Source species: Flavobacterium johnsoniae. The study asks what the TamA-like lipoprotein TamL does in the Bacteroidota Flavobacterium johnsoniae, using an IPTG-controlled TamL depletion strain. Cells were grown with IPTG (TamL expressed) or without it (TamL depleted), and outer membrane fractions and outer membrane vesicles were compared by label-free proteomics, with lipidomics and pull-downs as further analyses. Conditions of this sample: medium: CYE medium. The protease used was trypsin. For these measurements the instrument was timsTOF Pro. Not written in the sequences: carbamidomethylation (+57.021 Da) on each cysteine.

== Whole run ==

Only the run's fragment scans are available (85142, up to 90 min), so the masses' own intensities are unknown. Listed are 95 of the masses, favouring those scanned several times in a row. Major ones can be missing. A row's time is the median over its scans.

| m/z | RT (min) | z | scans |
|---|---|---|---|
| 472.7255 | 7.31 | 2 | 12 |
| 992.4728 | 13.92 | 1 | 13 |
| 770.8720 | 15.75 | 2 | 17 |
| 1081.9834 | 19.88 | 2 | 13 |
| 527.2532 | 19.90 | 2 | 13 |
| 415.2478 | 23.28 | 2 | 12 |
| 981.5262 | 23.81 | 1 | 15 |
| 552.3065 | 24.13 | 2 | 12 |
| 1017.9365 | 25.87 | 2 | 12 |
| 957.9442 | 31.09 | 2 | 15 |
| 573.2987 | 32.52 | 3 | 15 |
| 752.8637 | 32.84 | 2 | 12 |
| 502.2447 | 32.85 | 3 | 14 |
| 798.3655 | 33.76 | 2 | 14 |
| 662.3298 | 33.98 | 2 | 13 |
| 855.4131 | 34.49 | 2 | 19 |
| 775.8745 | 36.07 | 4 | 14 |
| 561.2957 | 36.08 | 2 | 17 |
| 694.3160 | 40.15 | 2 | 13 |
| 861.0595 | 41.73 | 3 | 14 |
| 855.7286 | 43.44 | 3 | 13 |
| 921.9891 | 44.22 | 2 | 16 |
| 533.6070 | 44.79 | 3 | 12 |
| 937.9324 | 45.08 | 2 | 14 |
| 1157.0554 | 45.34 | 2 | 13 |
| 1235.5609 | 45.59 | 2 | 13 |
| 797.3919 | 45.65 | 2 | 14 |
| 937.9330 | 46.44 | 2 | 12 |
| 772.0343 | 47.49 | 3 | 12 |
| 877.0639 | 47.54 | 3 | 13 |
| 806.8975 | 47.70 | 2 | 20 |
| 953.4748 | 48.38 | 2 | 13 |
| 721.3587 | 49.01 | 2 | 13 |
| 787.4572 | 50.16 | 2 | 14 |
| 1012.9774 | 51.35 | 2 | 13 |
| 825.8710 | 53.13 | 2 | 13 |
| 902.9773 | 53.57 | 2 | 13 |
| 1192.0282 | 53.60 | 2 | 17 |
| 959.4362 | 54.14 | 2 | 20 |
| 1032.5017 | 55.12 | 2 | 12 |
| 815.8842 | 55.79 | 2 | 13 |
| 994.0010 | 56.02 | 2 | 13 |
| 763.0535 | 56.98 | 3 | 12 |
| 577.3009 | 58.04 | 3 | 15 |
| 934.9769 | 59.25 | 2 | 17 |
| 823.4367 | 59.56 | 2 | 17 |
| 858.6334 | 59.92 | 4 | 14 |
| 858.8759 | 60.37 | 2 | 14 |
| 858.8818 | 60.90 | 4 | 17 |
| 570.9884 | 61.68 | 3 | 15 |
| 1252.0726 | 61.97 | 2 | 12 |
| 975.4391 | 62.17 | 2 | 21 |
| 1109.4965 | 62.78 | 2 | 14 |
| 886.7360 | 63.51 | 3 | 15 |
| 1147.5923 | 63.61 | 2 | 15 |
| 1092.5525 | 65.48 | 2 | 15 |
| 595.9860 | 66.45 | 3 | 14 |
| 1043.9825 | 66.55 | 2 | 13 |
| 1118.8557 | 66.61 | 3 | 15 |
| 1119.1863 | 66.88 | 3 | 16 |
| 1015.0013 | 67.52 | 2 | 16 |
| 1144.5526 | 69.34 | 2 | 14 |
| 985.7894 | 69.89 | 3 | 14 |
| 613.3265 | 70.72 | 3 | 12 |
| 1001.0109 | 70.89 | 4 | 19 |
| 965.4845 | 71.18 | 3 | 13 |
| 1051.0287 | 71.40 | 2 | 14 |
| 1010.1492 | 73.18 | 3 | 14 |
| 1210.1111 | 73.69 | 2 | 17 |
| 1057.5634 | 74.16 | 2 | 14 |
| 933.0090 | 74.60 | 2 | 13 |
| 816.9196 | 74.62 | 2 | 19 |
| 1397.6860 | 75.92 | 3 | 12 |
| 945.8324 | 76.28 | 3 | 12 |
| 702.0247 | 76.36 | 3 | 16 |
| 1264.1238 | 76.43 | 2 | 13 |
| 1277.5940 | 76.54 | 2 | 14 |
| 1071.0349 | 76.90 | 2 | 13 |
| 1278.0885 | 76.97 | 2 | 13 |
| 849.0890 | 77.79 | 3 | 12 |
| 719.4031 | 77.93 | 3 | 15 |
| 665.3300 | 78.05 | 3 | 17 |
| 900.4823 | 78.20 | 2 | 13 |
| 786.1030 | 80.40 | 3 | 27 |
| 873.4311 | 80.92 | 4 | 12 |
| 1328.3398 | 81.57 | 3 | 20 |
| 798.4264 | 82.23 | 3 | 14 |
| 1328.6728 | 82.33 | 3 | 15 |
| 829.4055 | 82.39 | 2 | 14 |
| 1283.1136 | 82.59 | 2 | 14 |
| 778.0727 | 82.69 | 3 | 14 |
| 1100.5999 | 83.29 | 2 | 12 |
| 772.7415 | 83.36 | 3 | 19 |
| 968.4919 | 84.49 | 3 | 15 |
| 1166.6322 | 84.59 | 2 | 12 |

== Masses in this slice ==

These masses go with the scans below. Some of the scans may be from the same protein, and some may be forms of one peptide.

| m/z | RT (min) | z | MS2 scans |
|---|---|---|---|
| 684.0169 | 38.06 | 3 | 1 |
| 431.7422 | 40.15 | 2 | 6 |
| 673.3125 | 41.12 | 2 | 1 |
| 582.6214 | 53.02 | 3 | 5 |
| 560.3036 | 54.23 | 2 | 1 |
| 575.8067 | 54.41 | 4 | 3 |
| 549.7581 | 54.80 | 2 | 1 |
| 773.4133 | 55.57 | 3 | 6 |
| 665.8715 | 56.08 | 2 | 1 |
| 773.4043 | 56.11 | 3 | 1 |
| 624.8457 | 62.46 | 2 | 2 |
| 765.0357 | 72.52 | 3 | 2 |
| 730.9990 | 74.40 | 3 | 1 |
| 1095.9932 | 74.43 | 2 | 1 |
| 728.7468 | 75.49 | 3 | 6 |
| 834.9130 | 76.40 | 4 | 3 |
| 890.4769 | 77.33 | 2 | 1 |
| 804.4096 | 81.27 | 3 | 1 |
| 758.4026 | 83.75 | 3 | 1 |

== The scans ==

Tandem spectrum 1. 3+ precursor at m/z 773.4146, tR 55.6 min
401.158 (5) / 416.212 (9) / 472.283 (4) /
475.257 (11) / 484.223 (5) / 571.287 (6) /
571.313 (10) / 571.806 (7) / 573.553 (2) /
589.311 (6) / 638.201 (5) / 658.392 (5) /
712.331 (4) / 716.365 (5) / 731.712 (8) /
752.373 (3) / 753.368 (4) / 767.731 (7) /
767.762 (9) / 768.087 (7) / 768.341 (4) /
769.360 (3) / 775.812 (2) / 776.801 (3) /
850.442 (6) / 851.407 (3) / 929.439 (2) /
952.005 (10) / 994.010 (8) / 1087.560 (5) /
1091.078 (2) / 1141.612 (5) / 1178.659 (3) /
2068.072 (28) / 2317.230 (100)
Annotated peaks: {"416.21": "y4", "2068.07": "y19", "1091.08": "y20++", "850.44": "b8", "475.26": "b9++", "589.31": "b11++", "952.01": "b17++", "767.73": "prec-NH3+++"}
Proposed peptide: HITVNGEVVN[Deamidated]IPSYHLKPGDK
Confidence: fair

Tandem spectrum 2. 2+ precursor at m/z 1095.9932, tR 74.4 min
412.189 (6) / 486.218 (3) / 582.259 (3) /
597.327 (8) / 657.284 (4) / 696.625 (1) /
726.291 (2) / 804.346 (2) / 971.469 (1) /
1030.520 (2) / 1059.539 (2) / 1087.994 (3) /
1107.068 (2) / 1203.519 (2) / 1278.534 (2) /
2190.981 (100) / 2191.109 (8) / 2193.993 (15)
Annotated peaks: {"597.33": "y5", "1203.52": "y10", "412.19": "b5", "657.28": "b8", "804.35": "b9", "2190.98": "prec"}
Proposed peptide: GPGEATGSFALECAMDELAHK
Confidence: good

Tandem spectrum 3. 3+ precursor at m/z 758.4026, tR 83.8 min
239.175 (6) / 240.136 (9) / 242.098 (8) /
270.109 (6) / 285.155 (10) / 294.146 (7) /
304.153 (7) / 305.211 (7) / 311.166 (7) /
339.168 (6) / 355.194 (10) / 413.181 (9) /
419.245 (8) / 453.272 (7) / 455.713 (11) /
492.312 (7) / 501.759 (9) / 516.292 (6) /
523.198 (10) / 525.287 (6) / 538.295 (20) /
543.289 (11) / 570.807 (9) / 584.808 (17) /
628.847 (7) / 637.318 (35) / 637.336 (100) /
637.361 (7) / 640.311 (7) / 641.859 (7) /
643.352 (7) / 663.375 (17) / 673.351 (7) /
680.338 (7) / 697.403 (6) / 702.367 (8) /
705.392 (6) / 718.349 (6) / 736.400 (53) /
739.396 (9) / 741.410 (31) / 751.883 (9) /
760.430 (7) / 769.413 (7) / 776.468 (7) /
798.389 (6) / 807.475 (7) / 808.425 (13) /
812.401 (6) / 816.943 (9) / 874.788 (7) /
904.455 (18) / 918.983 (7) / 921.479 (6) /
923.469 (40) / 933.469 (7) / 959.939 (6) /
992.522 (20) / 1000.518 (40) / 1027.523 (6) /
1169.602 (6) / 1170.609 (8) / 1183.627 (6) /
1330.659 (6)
Annotated peaks: {"637.34": "y6", "736.40": "y7", "921.48": "y9", "992.52": "y10", "637.36": "y13++", "739.40": "y23+++", "741.41": "b8", "1000.52": "b11", "904.46": "y9-NH3", "628.85": "y13-NH3++", "339.17": "b4-H2O", "240.14": "int APA", "285.16": "int NAV"}
Proposed peptide: GLGETALVGMAPAIANAVFNATGK
Confidence: good

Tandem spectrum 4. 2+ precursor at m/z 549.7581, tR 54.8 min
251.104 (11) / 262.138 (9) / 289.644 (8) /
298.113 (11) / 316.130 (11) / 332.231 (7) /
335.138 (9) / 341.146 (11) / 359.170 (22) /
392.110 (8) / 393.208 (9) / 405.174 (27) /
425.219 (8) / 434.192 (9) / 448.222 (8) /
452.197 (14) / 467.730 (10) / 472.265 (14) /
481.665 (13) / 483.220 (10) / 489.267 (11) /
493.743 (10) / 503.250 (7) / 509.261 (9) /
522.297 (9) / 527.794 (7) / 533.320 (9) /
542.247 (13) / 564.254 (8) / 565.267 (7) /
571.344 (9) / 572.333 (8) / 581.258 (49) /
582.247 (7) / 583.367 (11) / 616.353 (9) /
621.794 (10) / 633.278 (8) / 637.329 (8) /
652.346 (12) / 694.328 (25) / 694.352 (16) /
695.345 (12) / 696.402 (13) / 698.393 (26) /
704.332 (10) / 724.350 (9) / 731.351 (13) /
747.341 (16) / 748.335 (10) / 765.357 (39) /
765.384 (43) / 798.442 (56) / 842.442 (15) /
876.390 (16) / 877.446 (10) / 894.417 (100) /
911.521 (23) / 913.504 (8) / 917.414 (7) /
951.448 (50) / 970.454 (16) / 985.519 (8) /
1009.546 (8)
Annotated peaks: {"262.14": "y2", "434.19": "y4", "581.26": "y5", "694.35": "y6", "765.38": "y7", "894.42": "y8", "951.45": "y9", "405.17": "b4", "316.13": "b3-H2O", "704.33": "b7-H2O"}
Proposed peptide: FGEAIFGDDK
Confidence: firm

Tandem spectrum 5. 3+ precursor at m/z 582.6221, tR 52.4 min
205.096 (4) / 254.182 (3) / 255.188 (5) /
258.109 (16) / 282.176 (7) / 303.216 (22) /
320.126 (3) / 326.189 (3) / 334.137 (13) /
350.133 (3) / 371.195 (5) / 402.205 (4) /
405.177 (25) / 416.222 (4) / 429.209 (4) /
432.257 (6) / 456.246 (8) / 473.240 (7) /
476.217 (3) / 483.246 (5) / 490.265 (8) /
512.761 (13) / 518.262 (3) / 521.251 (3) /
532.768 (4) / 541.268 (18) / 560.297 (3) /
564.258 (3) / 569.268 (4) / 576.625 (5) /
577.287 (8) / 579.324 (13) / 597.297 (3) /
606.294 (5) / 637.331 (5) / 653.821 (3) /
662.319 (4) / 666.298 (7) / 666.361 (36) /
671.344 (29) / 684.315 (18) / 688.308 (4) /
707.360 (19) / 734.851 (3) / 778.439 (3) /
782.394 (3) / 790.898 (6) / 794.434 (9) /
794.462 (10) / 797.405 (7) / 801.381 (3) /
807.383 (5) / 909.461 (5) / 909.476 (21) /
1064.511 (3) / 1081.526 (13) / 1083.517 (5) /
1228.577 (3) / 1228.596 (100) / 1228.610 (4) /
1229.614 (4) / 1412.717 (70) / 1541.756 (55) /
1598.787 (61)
Compared with scan 4, this peptide measures about 647.34 Da heavier. Shared peaks include that scan's b4. Shifted by that mass: that scan's y2 to 909.48 (y7 here), y4 to 1081.53 (y9 here), y5 to 1228.60 (y10 here), y7 to 1412.72 (y12 here), y8 to 1541.76 (y13 here).
Annotated peaks: {"303.22": "y2", "432.26": "y3", "579.32": "y4", "666.36": "y5", "794.46": "y6", "909.48": "y7", "512.76": "y8++", "1081.53": "y9", "541.27": "y9++", "1228.60": "y10", "671.34": "y11++", "1412.72": "y12", "1541.76": "y13", "1598.79": "y14", "205.10": "b2", "334.14": "b3", "405.18": "b4", "518.26": "b5", "1064.51": "y9-NH3", "606.29": "y10-NH3++", "790.90": "y14-H2O++", "490.27": "a5", "576.63": "prec-H2O+++", "258.11": "int GEA", "320.13": "int FGD", "371.20": "int GEAI"}
Proposed peptide: FGEAIFGDDKSFEKR
Confidence: firm

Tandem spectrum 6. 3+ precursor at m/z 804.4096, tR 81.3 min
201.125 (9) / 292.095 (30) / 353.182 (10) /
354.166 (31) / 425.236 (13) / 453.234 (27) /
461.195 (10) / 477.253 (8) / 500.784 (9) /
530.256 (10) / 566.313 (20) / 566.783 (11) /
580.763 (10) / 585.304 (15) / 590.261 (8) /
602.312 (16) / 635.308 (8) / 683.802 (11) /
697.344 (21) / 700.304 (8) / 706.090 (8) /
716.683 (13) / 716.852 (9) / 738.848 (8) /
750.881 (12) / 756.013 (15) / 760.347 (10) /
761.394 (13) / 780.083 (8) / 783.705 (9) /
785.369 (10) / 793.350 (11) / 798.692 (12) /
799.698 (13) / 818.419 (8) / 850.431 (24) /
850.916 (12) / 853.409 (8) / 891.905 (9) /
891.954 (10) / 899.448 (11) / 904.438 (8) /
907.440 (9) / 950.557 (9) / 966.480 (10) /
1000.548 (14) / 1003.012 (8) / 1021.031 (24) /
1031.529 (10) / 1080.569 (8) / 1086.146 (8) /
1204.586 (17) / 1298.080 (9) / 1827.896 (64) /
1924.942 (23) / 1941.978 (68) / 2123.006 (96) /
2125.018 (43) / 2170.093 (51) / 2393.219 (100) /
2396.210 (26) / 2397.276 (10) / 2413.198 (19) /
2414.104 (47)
Annotated peaks: {"477.25": "y4", "1000.55": "y9", "500.78": "y9++", "850.43": "y15++", "1941.98": "y17", "1021.03": "y18++", "2170.09": "y19", "1924.94": "y17-NH3", "353.18": "b3-H2O", "354.17": "b3-NH3", "453.23": "b4-NH3", "566.31": "b5-NH3", "566.78": "b10-H2O++", "697.34": "b12-H2O++", "853.41": "b15-NH3++"}
Proposed peptide: QLEVLEEATHFNPVDLVCGIK
Confidence: good

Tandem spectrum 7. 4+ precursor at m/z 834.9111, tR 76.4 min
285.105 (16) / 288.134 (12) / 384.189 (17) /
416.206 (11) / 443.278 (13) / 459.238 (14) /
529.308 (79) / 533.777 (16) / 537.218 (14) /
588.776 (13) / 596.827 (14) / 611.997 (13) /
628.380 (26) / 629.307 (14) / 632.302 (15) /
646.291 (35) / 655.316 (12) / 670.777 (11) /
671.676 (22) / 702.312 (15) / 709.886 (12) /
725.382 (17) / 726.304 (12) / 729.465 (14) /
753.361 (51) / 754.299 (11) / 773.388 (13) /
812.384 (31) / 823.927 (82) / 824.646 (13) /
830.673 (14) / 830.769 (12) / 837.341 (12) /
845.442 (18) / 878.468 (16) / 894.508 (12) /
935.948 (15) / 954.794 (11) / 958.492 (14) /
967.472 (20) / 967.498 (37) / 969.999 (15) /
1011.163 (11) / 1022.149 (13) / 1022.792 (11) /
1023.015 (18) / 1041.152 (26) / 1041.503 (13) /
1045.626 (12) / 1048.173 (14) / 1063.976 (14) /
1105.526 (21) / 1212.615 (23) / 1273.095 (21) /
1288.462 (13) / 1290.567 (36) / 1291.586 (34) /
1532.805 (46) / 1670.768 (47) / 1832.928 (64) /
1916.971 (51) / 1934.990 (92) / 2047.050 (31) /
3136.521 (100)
Annotated peaks: {"529.31": "y5", "628.38": "y6", "709.89": "y13++", "1532.81": "y14", "823.93": "y15++", "1832.93": "y16", "967.50": "y17++", "2047.05": "y18", "3136.52": "y27", "812.38": "b8", "1290.57": "b11", "1916.97": "y17-NH3", "958.49": "y17-H2O++", "384.19": "b4-H2O", "1273.10": "b22-NH3++", "288.13": "int TW"}
Proposed peptide: SLSNSSHVYEWITWNNDLKEGTFVSVPAR
Confidence: good

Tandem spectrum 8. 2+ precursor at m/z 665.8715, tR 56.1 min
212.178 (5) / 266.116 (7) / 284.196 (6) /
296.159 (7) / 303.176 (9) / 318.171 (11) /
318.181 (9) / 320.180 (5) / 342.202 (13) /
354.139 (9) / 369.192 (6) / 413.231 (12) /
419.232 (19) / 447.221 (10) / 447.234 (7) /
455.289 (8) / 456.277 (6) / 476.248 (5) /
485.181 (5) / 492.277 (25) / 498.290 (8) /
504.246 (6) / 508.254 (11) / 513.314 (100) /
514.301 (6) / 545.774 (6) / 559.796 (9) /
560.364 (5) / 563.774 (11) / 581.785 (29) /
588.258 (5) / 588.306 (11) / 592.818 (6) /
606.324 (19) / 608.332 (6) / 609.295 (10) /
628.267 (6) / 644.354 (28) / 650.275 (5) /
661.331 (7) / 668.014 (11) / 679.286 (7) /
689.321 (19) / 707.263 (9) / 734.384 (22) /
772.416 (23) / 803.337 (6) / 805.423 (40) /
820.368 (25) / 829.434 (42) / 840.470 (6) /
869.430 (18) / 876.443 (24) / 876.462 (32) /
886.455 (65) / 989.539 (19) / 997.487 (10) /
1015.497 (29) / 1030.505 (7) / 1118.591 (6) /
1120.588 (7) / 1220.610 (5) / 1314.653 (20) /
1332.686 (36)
Annotated peaks: {"492.28": "y4", "606.32": "y5", "734.38": "y6", "805.42": "y7", "876.46": "y8", "989.54": "y9", "1118.59": "y10", "559.80": "y10++", "342.20": "b3", "455.29": "b4", "588.31": "y5-H2O"}
Proposed peptide: VLELAAQNPTFK
Confidence: firm
Probable second peptide in the scan: IGFEGGQMPLQR (2+), giving y2 303.18, b3 318.18, b4 447.22, b5 504.25, y4 513.31, y5 644.35, y6 772.42, b8 820.37, y7 829.43, y8 886.46, y9 1015.50, b10 1030.51

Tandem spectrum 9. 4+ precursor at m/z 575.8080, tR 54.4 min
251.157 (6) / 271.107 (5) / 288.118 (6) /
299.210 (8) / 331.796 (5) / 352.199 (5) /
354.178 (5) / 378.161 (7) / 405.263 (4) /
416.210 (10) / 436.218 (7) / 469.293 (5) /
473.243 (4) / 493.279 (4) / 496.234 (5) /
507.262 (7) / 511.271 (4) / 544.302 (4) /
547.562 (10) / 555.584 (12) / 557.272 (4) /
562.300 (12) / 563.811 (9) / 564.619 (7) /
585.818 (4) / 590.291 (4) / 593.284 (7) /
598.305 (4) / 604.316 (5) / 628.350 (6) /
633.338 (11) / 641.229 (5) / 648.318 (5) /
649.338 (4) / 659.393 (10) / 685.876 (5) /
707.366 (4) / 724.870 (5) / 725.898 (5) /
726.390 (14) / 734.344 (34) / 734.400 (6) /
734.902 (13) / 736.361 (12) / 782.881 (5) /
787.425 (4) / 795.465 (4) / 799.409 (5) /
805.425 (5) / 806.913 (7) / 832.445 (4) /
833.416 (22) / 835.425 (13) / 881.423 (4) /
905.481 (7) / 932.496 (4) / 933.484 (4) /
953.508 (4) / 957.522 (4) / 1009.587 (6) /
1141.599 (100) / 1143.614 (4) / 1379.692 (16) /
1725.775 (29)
Annotated peaks: {"416.21": "y4", "544.30": "y5", "957.52": "y8", "1141.60": "y10", "734.40": "y13++", "352.20": "b3", "734.34": "b7", "833.42": "b8", "932.50": "b9", "562.30": "y10-H2O++", "725.90": "y13-NH3++", "805.43": "a8", "726.39": "int PSYHLK"}
Proposed peptide: HITVN[Ammonia-loss]GEVVNIPSYHLKPGDK
Confidence: speculative

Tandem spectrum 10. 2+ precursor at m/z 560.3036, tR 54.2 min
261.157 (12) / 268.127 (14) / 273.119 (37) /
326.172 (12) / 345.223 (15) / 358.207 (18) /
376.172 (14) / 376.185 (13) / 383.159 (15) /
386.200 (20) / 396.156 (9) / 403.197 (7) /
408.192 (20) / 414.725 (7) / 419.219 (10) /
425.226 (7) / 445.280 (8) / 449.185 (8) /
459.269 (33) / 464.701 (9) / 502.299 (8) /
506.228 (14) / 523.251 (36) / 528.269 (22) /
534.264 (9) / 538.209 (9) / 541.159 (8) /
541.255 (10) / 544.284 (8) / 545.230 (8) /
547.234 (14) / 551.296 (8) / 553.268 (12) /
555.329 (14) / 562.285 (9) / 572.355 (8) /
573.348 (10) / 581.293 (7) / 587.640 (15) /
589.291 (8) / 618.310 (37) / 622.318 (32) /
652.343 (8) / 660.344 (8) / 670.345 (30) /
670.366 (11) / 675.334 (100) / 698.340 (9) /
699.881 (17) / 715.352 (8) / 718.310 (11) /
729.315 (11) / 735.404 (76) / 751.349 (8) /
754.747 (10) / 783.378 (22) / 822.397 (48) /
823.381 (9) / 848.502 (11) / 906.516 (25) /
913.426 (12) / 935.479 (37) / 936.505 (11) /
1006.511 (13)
Annotated peaks: {"618.31": "y6", "675.33": "y7", "822.40": "y8", "935.48": "y9", "1006.51": "y10", "445.28": "b4", "502.30": "b5", "403.20": "y8-NH3++", "551.30": "prec-H2O++"}
Proposed peptide: IALFGPESTGK
Confidence: firm
Probable second peptide in the scan: SGAGIIVFNDK (2+), giving b4 273.12, b5 386.20, y4 523.25, y5 622.32, y6 735.40

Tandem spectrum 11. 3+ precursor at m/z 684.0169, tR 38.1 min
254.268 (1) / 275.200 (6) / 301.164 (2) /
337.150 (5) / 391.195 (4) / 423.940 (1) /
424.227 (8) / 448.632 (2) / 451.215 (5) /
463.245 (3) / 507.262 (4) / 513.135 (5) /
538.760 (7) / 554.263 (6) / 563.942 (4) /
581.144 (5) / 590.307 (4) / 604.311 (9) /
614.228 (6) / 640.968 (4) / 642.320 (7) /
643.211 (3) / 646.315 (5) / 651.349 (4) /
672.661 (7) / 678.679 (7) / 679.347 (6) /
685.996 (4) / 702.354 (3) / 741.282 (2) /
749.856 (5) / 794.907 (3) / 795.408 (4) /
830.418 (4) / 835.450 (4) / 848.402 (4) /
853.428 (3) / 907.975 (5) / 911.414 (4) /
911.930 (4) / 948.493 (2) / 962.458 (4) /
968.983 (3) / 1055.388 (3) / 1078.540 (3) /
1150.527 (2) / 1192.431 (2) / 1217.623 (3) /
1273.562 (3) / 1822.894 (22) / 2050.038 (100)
Annotated peaks: {"507.26": "y4", "604.31": "y5", "794.91": "y13++", "830.42": "y14++", "1822.89": "y15", "968.98": "y16++", "646.32": "y16+++", "391.20": "b3", "538.76": "b9++", "702.35": "b6-NH3", "2050.04": "prec", "795.41": "y13++ iso1"}
Proposed peptide: LNYAEKDLEQNKPWSSK
Confidence: good

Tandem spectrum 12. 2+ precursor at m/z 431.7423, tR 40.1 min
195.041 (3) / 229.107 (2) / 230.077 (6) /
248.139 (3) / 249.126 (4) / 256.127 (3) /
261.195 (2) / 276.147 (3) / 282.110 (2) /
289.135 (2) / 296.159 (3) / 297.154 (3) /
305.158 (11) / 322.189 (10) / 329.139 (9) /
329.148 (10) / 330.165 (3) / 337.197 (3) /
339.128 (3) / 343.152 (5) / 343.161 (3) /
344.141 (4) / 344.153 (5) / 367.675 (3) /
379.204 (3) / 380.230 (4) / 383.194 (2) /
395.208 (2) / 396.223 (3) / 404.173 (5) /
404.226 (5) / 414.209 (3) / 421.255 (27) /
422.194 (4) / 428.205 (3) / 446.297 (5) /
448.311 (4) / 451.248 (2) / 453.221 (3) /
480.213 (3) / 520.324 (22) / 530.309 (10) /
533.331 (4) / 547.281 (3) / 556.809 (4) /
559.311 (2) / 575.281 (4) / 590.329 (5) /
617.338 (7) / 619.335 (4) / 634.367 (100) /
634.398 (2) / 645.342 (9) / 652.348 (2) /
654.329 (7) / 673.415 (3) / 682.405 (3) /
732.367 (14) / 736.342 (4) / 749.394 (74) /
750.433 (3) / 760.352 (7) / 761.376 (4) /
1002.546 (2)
Annotated peaks: {"322.19": "y2", "421.26": "y3", "520.32": "y4", "634.37": "y5", "749.39": "y6", "343.16": "b3", "305.16": "y2-NH3", "404.23": "y3-NH3", "617.34": "y5-NH3", "732.37": "y6-NH3", "230.08": "int DN", "329.15": "int DNV"}
Proposed peptide: LDNVVFR
Confidence: firm

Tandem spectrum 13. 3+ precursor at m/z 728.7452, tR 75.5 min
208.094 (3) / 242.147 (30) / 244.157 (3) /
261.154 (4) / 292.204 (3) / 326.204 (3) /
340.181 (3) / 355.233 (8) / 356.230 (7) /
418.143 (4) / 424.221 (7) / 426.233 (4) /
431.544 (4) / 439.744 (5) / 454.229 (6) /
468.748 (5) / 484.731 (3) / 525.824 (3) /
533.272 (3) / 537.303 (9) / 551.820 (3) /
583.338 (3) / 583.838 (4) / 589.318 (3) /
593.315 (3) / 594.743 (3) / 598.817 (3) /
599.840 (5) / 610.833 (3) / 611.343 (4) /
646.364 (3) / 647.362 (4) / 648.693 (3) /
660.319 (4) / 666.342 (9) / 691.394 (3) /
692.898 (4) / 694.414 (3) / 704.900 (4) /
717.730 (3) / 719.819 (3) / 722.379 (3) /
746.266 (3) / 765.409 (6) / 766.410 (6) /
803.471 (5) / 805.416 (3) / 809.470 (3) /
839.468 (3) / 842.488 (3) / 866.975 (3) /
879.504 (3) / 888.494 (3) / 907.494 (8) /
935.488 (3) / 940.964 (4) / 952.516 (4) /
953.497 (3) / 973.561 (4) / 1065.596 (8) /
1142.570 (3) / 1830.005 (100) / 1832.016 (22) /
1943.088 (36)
Annotated peaks: {"261.15": "y2", "424.22": "y3", "537.30": "y4", "666.34": "y5", "765.41": "y6", "439.74": "y7++", "866.98": "y14++", "1830.01": "y15", "1943.09": "y16", "242.15": "b2", "355.23": "b3", "1065.60": "b9", "973.56": "y8-H2O", "551.82": "y9-NH3++", "356.23": "int NIK", "454.23": "int IPEN"}
Proposed peptide: LQIPENIKEQLIVELYNK
Confidence: firm

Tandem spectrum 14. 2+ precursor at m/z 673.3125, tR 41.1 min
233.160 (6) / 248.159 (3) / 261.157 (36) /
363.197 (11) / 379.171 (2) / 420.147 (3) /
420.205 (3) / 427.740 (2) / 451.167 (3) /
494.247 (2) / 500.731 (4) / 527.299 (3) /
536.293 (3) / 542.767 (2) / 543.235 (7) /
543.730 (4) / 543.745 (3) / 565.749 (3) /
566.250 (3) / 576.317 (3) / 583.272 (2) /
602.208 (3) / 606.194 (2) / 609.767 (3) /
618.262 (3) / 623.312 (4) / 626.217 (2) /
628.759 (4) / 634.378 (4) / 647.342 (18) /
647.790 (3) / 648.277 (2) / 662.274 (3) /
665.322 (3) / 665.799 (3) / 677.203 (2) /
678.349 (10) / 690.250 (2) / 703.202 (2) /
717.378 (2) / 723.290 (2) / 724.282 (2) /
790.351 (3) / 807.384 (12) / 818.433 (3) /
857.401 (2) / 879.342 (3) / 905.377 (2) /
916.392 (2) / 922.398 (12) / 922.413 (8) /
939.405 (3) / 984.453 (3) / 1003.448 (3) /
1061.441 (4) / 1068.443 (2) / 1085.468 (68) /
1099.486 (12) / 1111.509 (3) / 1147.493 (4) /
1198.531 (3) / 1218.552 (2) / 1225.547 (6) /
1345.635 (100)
Annotated peaks: {"363.20": "y3", "576.32": "y5", "647.34": "y6", "807.38": "y7", "922.40": "y8", "1085.47": "y9", "543.24": "y9++", "1198.53": "y10", "261.16": "b2", "790.35": "y7-NH3", "905.38": "y8-NH3", "1068.44": "y9-NH3"}
Proposed peptide: FIYDCANVSTR
Confidence: firm
Probable second peptide in the scan: KAGSWFSYGDTK (2+), giving y2 248.16, y4 420.21, y5 583.27, b9 984.45, y8 1003.45, b10 1099.49, y10 1147.49

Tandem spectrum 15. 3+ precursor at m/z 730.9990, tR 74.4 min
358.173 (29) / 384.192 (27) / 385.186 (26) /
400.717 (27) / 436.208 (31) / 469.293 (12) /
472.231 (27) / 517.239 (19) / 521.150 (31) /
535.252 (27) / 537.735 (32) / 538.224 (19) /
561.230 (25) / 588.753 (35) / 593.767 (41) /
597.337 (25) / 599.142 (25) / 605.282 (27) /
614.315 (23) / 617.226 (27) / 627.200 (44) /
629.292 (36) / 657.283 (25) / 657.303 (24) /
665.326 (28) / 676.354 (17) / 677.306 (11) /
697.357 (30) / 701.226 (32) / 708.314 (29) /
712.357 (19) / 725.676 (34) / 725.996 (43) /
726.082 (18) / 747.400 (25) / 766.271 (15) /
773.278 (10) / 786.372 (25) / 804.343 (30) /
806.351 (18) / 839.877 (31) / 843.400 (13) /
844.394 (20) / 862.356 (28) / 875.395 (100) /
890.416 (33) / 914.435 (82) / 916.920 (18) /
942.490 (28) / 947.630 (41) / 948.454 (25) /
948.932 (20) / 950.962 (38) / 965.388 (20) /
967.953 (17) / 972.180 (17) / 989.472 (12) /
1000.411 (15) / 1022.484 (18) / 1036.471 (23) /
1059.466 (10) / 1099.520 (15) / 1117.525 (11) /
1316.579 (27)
The same neutral mass as scan 2, in a different charge state and at about the same time. The peaks in common include scan 2's b8, b9 and y5.
Annotated peaks: {"597.34": "y5", "712.36": "y6", "843.40": "y7", "914.44": "y8", "537.74": "y9++", "1316.58": "y11", "839.88": "y15++", "890.42": "y16++", "657.28": "b8", "804.34": "b9", "875.40": "b10", "1117.53": "b12", "916.92": "y17-H2O++", "1099.52": "b12-H2O"}
Proposed peptide: GPGEATGSFALECAMDELAHK
Confidence: firm

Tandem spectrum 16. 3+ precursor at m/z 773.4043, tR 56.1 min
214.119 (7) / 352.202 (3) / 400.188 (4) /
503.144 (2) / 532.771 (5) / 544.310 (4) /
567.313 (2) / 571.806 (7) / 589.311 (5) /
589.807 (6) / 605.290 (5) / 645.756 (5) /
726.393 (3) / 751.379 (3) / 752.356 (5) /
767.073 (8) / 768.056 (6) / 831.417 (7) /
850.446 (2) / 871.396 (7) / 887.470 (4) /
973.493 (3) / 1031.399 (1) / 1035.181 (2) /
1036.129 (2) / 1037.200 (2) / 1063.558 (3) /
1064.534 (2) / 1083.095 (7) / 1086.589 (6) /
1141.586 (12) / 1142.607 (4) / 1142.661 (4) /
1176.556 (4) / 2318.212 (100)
Annotated peaks: {"544.31": "y5", "1141.59": "y10", "352.20": "b3", "751.38": "b7", "850.45": "b8", "1064.53": "b10", "532.77": "b10++", "589.31": "b11++", "831.42": "b15++", "726.39": "y13-NH3++", "2318.21": "prec", "589.81": "b11++ iso1"}
Proposed peptide: HITVNGEVVN[Deamidated]IPSYHLKPGDK
Confidence: tentative
Other candidates: HITVN[Deamidated]GEVVNIPSYHLKPGDK (speculative)

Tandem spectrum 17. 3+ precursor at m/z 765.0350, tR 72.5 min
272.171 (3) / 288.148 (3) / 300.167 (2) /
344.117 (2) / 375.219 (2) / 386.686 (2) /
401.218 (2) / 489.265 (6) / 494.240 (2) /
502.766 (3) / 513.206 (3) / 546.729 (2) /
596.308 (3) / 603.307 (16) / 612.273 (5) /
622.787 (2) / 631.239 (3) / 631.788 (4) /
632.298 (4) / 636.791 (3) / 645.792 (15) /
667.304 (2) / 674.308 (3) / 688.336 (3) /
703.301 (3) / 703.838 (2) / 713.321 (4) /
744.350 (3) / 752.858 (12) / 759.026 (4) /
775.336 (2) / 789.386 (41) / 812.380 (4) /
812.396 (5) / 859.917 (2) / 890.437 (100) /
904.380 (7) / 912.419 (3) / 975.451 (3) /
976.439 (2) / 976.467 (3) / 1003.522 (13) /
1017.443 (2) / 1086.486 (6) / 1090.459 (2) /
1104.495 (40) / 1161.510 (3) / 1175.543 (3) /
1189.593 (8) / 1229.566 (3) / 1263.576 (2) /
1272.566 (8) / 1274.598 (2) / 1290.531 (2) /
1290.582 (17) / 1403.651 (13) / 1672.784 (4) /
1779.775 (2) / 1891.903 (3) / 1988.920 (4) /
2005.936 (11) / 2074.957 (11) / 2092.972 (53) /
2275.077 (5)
Compared with scan 7, this peptide measures about 1043.53 Da lighter. Shared peaks include that scan's b8 and b11. Shifted by that mass: scan 7's y14 to 489.27 (y4 here), y16 to 789.39 (y6 here), y18 to 1003.52 (y8 here), y27 to 2092.97 (y17 here).
Annotated peaks: {"375.22": "y3", "489.27": "y4", "603.31": "y5", "789.39": "y6", "890.44": "y7", "1003.52": "y8", "1189.59": "y9", "1891.90": "y15", "2005.94": "y16", "2092.97": "y17", "713.32": "b7", "812.40": "b8", "975.45": "b9", "1104.50": "b10", "1290.58": "b11", "645.79": "b11++", "1403.65": "b12", "752.86": "b13++", "1017.44": "b17++", "386.69": "y6-NH3++", "1988.92": "y16-NH3", "2074.96": "y17-H2O", "1086.49": "b10-H2O", "1272.57": "b11-H2O", "636.79": "b11-H2O++", "744.35": "b13-NH3++", "1672.78": "b14-H2O", "759.03": "prec-H2O+++", "344.12": "int NND", "401.22": "int WIT"}
Proposed peptide: SLSNSSHVYEWITWNNDLK
Confidence: firm

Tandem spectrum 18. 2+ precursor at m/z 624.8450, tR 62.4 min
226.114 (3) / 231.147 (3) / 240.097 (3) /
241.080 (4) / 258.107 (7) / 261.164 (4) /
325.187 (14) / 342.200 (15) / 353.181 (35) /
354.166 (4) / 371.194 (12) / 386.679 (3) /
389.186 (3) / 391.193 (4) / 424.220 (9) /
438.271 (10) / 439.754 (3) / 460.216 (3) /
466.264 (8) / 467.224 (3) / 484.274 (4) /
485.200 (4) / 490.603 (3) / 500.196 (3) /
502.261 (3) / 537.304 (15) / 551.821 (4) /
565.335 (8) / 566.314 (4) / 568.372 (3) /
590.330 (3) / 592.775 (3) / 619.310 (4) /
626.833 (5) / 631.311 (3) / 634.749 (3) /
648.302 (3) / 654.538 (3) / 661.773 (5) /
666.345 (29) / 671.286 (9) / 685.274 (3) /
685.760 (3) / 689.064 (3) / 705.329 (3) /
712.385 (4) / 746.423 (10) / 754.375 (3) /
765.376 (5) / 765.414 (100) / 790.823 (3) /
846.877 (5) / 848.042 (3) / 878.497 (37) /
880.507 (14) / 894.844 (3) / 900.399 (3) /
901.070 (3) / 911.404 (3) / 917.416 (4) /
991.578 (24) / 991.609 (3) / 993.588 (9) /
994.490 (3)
Against scan 13, the neutral mass is about 935.54 Da lighter. Recurring here: that scan's y3, y4, y5, y6 and y7++.
Annotated peaks: {"424.22": "y3", "537.30": "y4", "666.35": "y5", "765.41": "y6", "878.50": "y7", "439.75": "y7++", "991.58": "y8", "258.11": "b2", "371.19": "b3", "484.27": "b4", "712.39": "b6", "240.10": "b2-H2O", "241.08": "b2-NH3", "353.18": "b3-H2O", "354.17": "b3-NH3", "466.26": "b4-H2O", "565.34": "b5-H2O", "566.31": "b5-NH3", "342.20": "int IVE"}
Proposed peptide: EQLIVELYNK
Confidence: firm

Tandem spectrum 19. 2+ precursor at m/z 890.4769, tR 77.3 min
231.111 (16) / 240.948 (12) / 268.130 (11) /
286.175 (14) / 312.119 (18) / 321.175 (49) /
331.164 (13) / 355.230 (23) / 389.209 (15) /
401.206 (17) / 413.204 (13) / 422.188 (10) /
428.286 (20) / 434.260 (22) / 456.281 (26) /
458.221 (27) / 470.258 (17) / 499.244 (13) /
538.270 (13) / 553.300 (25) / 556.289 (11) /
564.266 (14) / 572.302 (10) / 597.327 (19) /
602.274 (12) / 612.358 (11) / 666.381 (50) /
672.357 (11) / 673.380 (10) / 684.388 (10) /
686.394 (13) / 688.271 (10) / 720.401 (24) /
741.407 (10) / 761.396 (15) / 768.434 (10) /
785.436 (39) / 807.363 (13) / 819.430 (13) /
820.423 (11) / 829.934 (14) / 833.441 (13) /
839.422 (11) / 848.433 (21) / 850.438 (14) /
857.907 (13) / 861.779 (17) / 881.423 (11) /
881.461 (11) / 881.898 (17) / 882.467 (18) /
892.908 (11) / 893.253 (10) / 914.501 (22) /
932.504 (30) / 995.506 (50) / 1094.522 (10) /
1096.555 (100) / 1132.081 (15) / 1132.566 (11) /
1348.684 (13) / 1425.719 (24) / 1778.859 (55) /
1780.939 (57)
Annotated peaks: {"321.18": "y3", "434.26": "y4", "848.43": "y8", "995.51": "y9", "1096.56": "y10", "1425.72": "y13", "355.23": "b4", "456.28": "b5", "684.39": "b7", "785.44": "b8", "932.50": "b9", "761.40": "y14-NH3++", "553.30": "b6-H2O", "666.38": "b7-H2O", "914.50": "b9-H2O", "428.29": "a5", "881.46": "prec-H2O++", "286.18": "int AIT"}
Proposed peptide: GIAITDLTFEN[Deamidated]GLISSK
Confidence: fair

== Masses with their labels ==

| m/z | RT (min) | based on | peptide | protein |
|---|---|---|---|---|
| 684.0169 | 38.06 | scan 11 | LNYAEKDLEQNKPWSSK | Xanthine dehydrogenase, molybdenum binding subunit apoprotein (A5FC64) |
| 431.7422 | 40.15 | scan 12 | LDNVVFR | rpsD |
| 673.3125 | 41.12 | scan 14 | FIYDCANVSTR | Xanthine dehydrogenase, molybdenum binding subunit apoprotein (A5FC64) |
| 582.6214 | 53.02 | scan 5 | FGEAIFGDDKSFEKR | rpsD |
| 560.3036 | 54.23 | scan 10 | IALFGPESTGK | ATPase/kinase involved in NAD metabolism-like protein (A5FJJ4) |
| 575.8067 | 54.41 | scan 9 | HITVN[Ammonia-loss]GEVVNIPSYHLKPGDK (only a guess) | rpsD, if the peptide is right |
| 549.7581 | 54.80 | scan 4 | FGEAIFGDDK | rpsD |
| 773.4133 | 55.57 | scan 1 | HITVNGEVVN[Deamidated]IPSYHLKPGDK (uncertain) | rpsD, if the peptide is right |
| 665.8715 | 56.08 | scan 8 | VLELAAQNPTFK | Xanthine dehydrogenase, molybdenum binding subunit apoprotein (A5FC64) |
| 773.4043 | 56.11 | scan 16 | HITVNGEVVN[Deamidated]IPSYHLKPGDK (uncertain) | rpsD, if the peptide is right |
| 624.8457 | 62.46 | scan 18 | EQLIVELYNK | rpsD |
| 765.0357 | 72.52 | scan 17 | SLSNSSHVYEWITWNNDLK | rpsD |
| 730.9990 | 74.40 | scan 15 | GPGEATGSFALECAMDELAHK | Xanthine dehydrogenase, molybdenum binding subunit apoprotein (A5FC64) |
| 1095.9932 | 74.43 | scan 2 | GPGEATGSFALECAMDELAHK | Xanthine dehydrogenase, molybdenum binding subunit apoprotein (A5FC64) |
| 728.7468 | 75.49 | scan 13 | LQIPENIKEQLIVELYNK | rpsD |
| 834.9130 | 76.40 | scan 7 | SLSNSSHVYEWITWNNDLKEGTFVSVPAR | rpsD |
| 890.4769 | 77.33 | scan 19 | GIAITDLTFEN[Deamidated]GLISSK (uncertain) | Xanthine dehydrogenase, molybdenum binding subunit apoprotein (A5FC64), if the peptide is right |
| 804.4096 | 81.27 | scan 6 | QLEVLEEATHFNPVDLVCGIK | ATPase/kinase involved in NAD metabolism-like protein (A5FJJ4) |
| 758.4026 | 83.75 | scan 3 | GLGETALVGMAPAIANAVFNATGK | Xanthine dehydrogenase, molybdenum binding subunit apoprotein (A5FC64) |

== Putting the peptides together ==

- Scans 2, 3, 8, 11, 14 and 15: 5 peptides of Xanthine dehydrogenase, molybdenum binding subunit apoprotein (Fjoh_4200, A5FC64). These scans cover residues 317-327, 343-363, 374-390, 521-532 and 693-716 of its 733 residues. Scan 19 may belong here too.
- Scans 4, 5, 7, 12, 13, 17 and 18: 7 peptides of Small ribosomal subunit protein uS4 (rpsD, A5FN16). These scans cover residues 15-29, 95-101 and 155-201 of its 201 residues. Scans 1, 9 and 16 may belong here too.
- Scans 6 and 10: 2 peptides of ATPase/kinase involved in NAD metabolism-like protein (Fjoh_1586, A5FJJ4). These scans cover residues 15-25 and 609-629 of its 704 residues.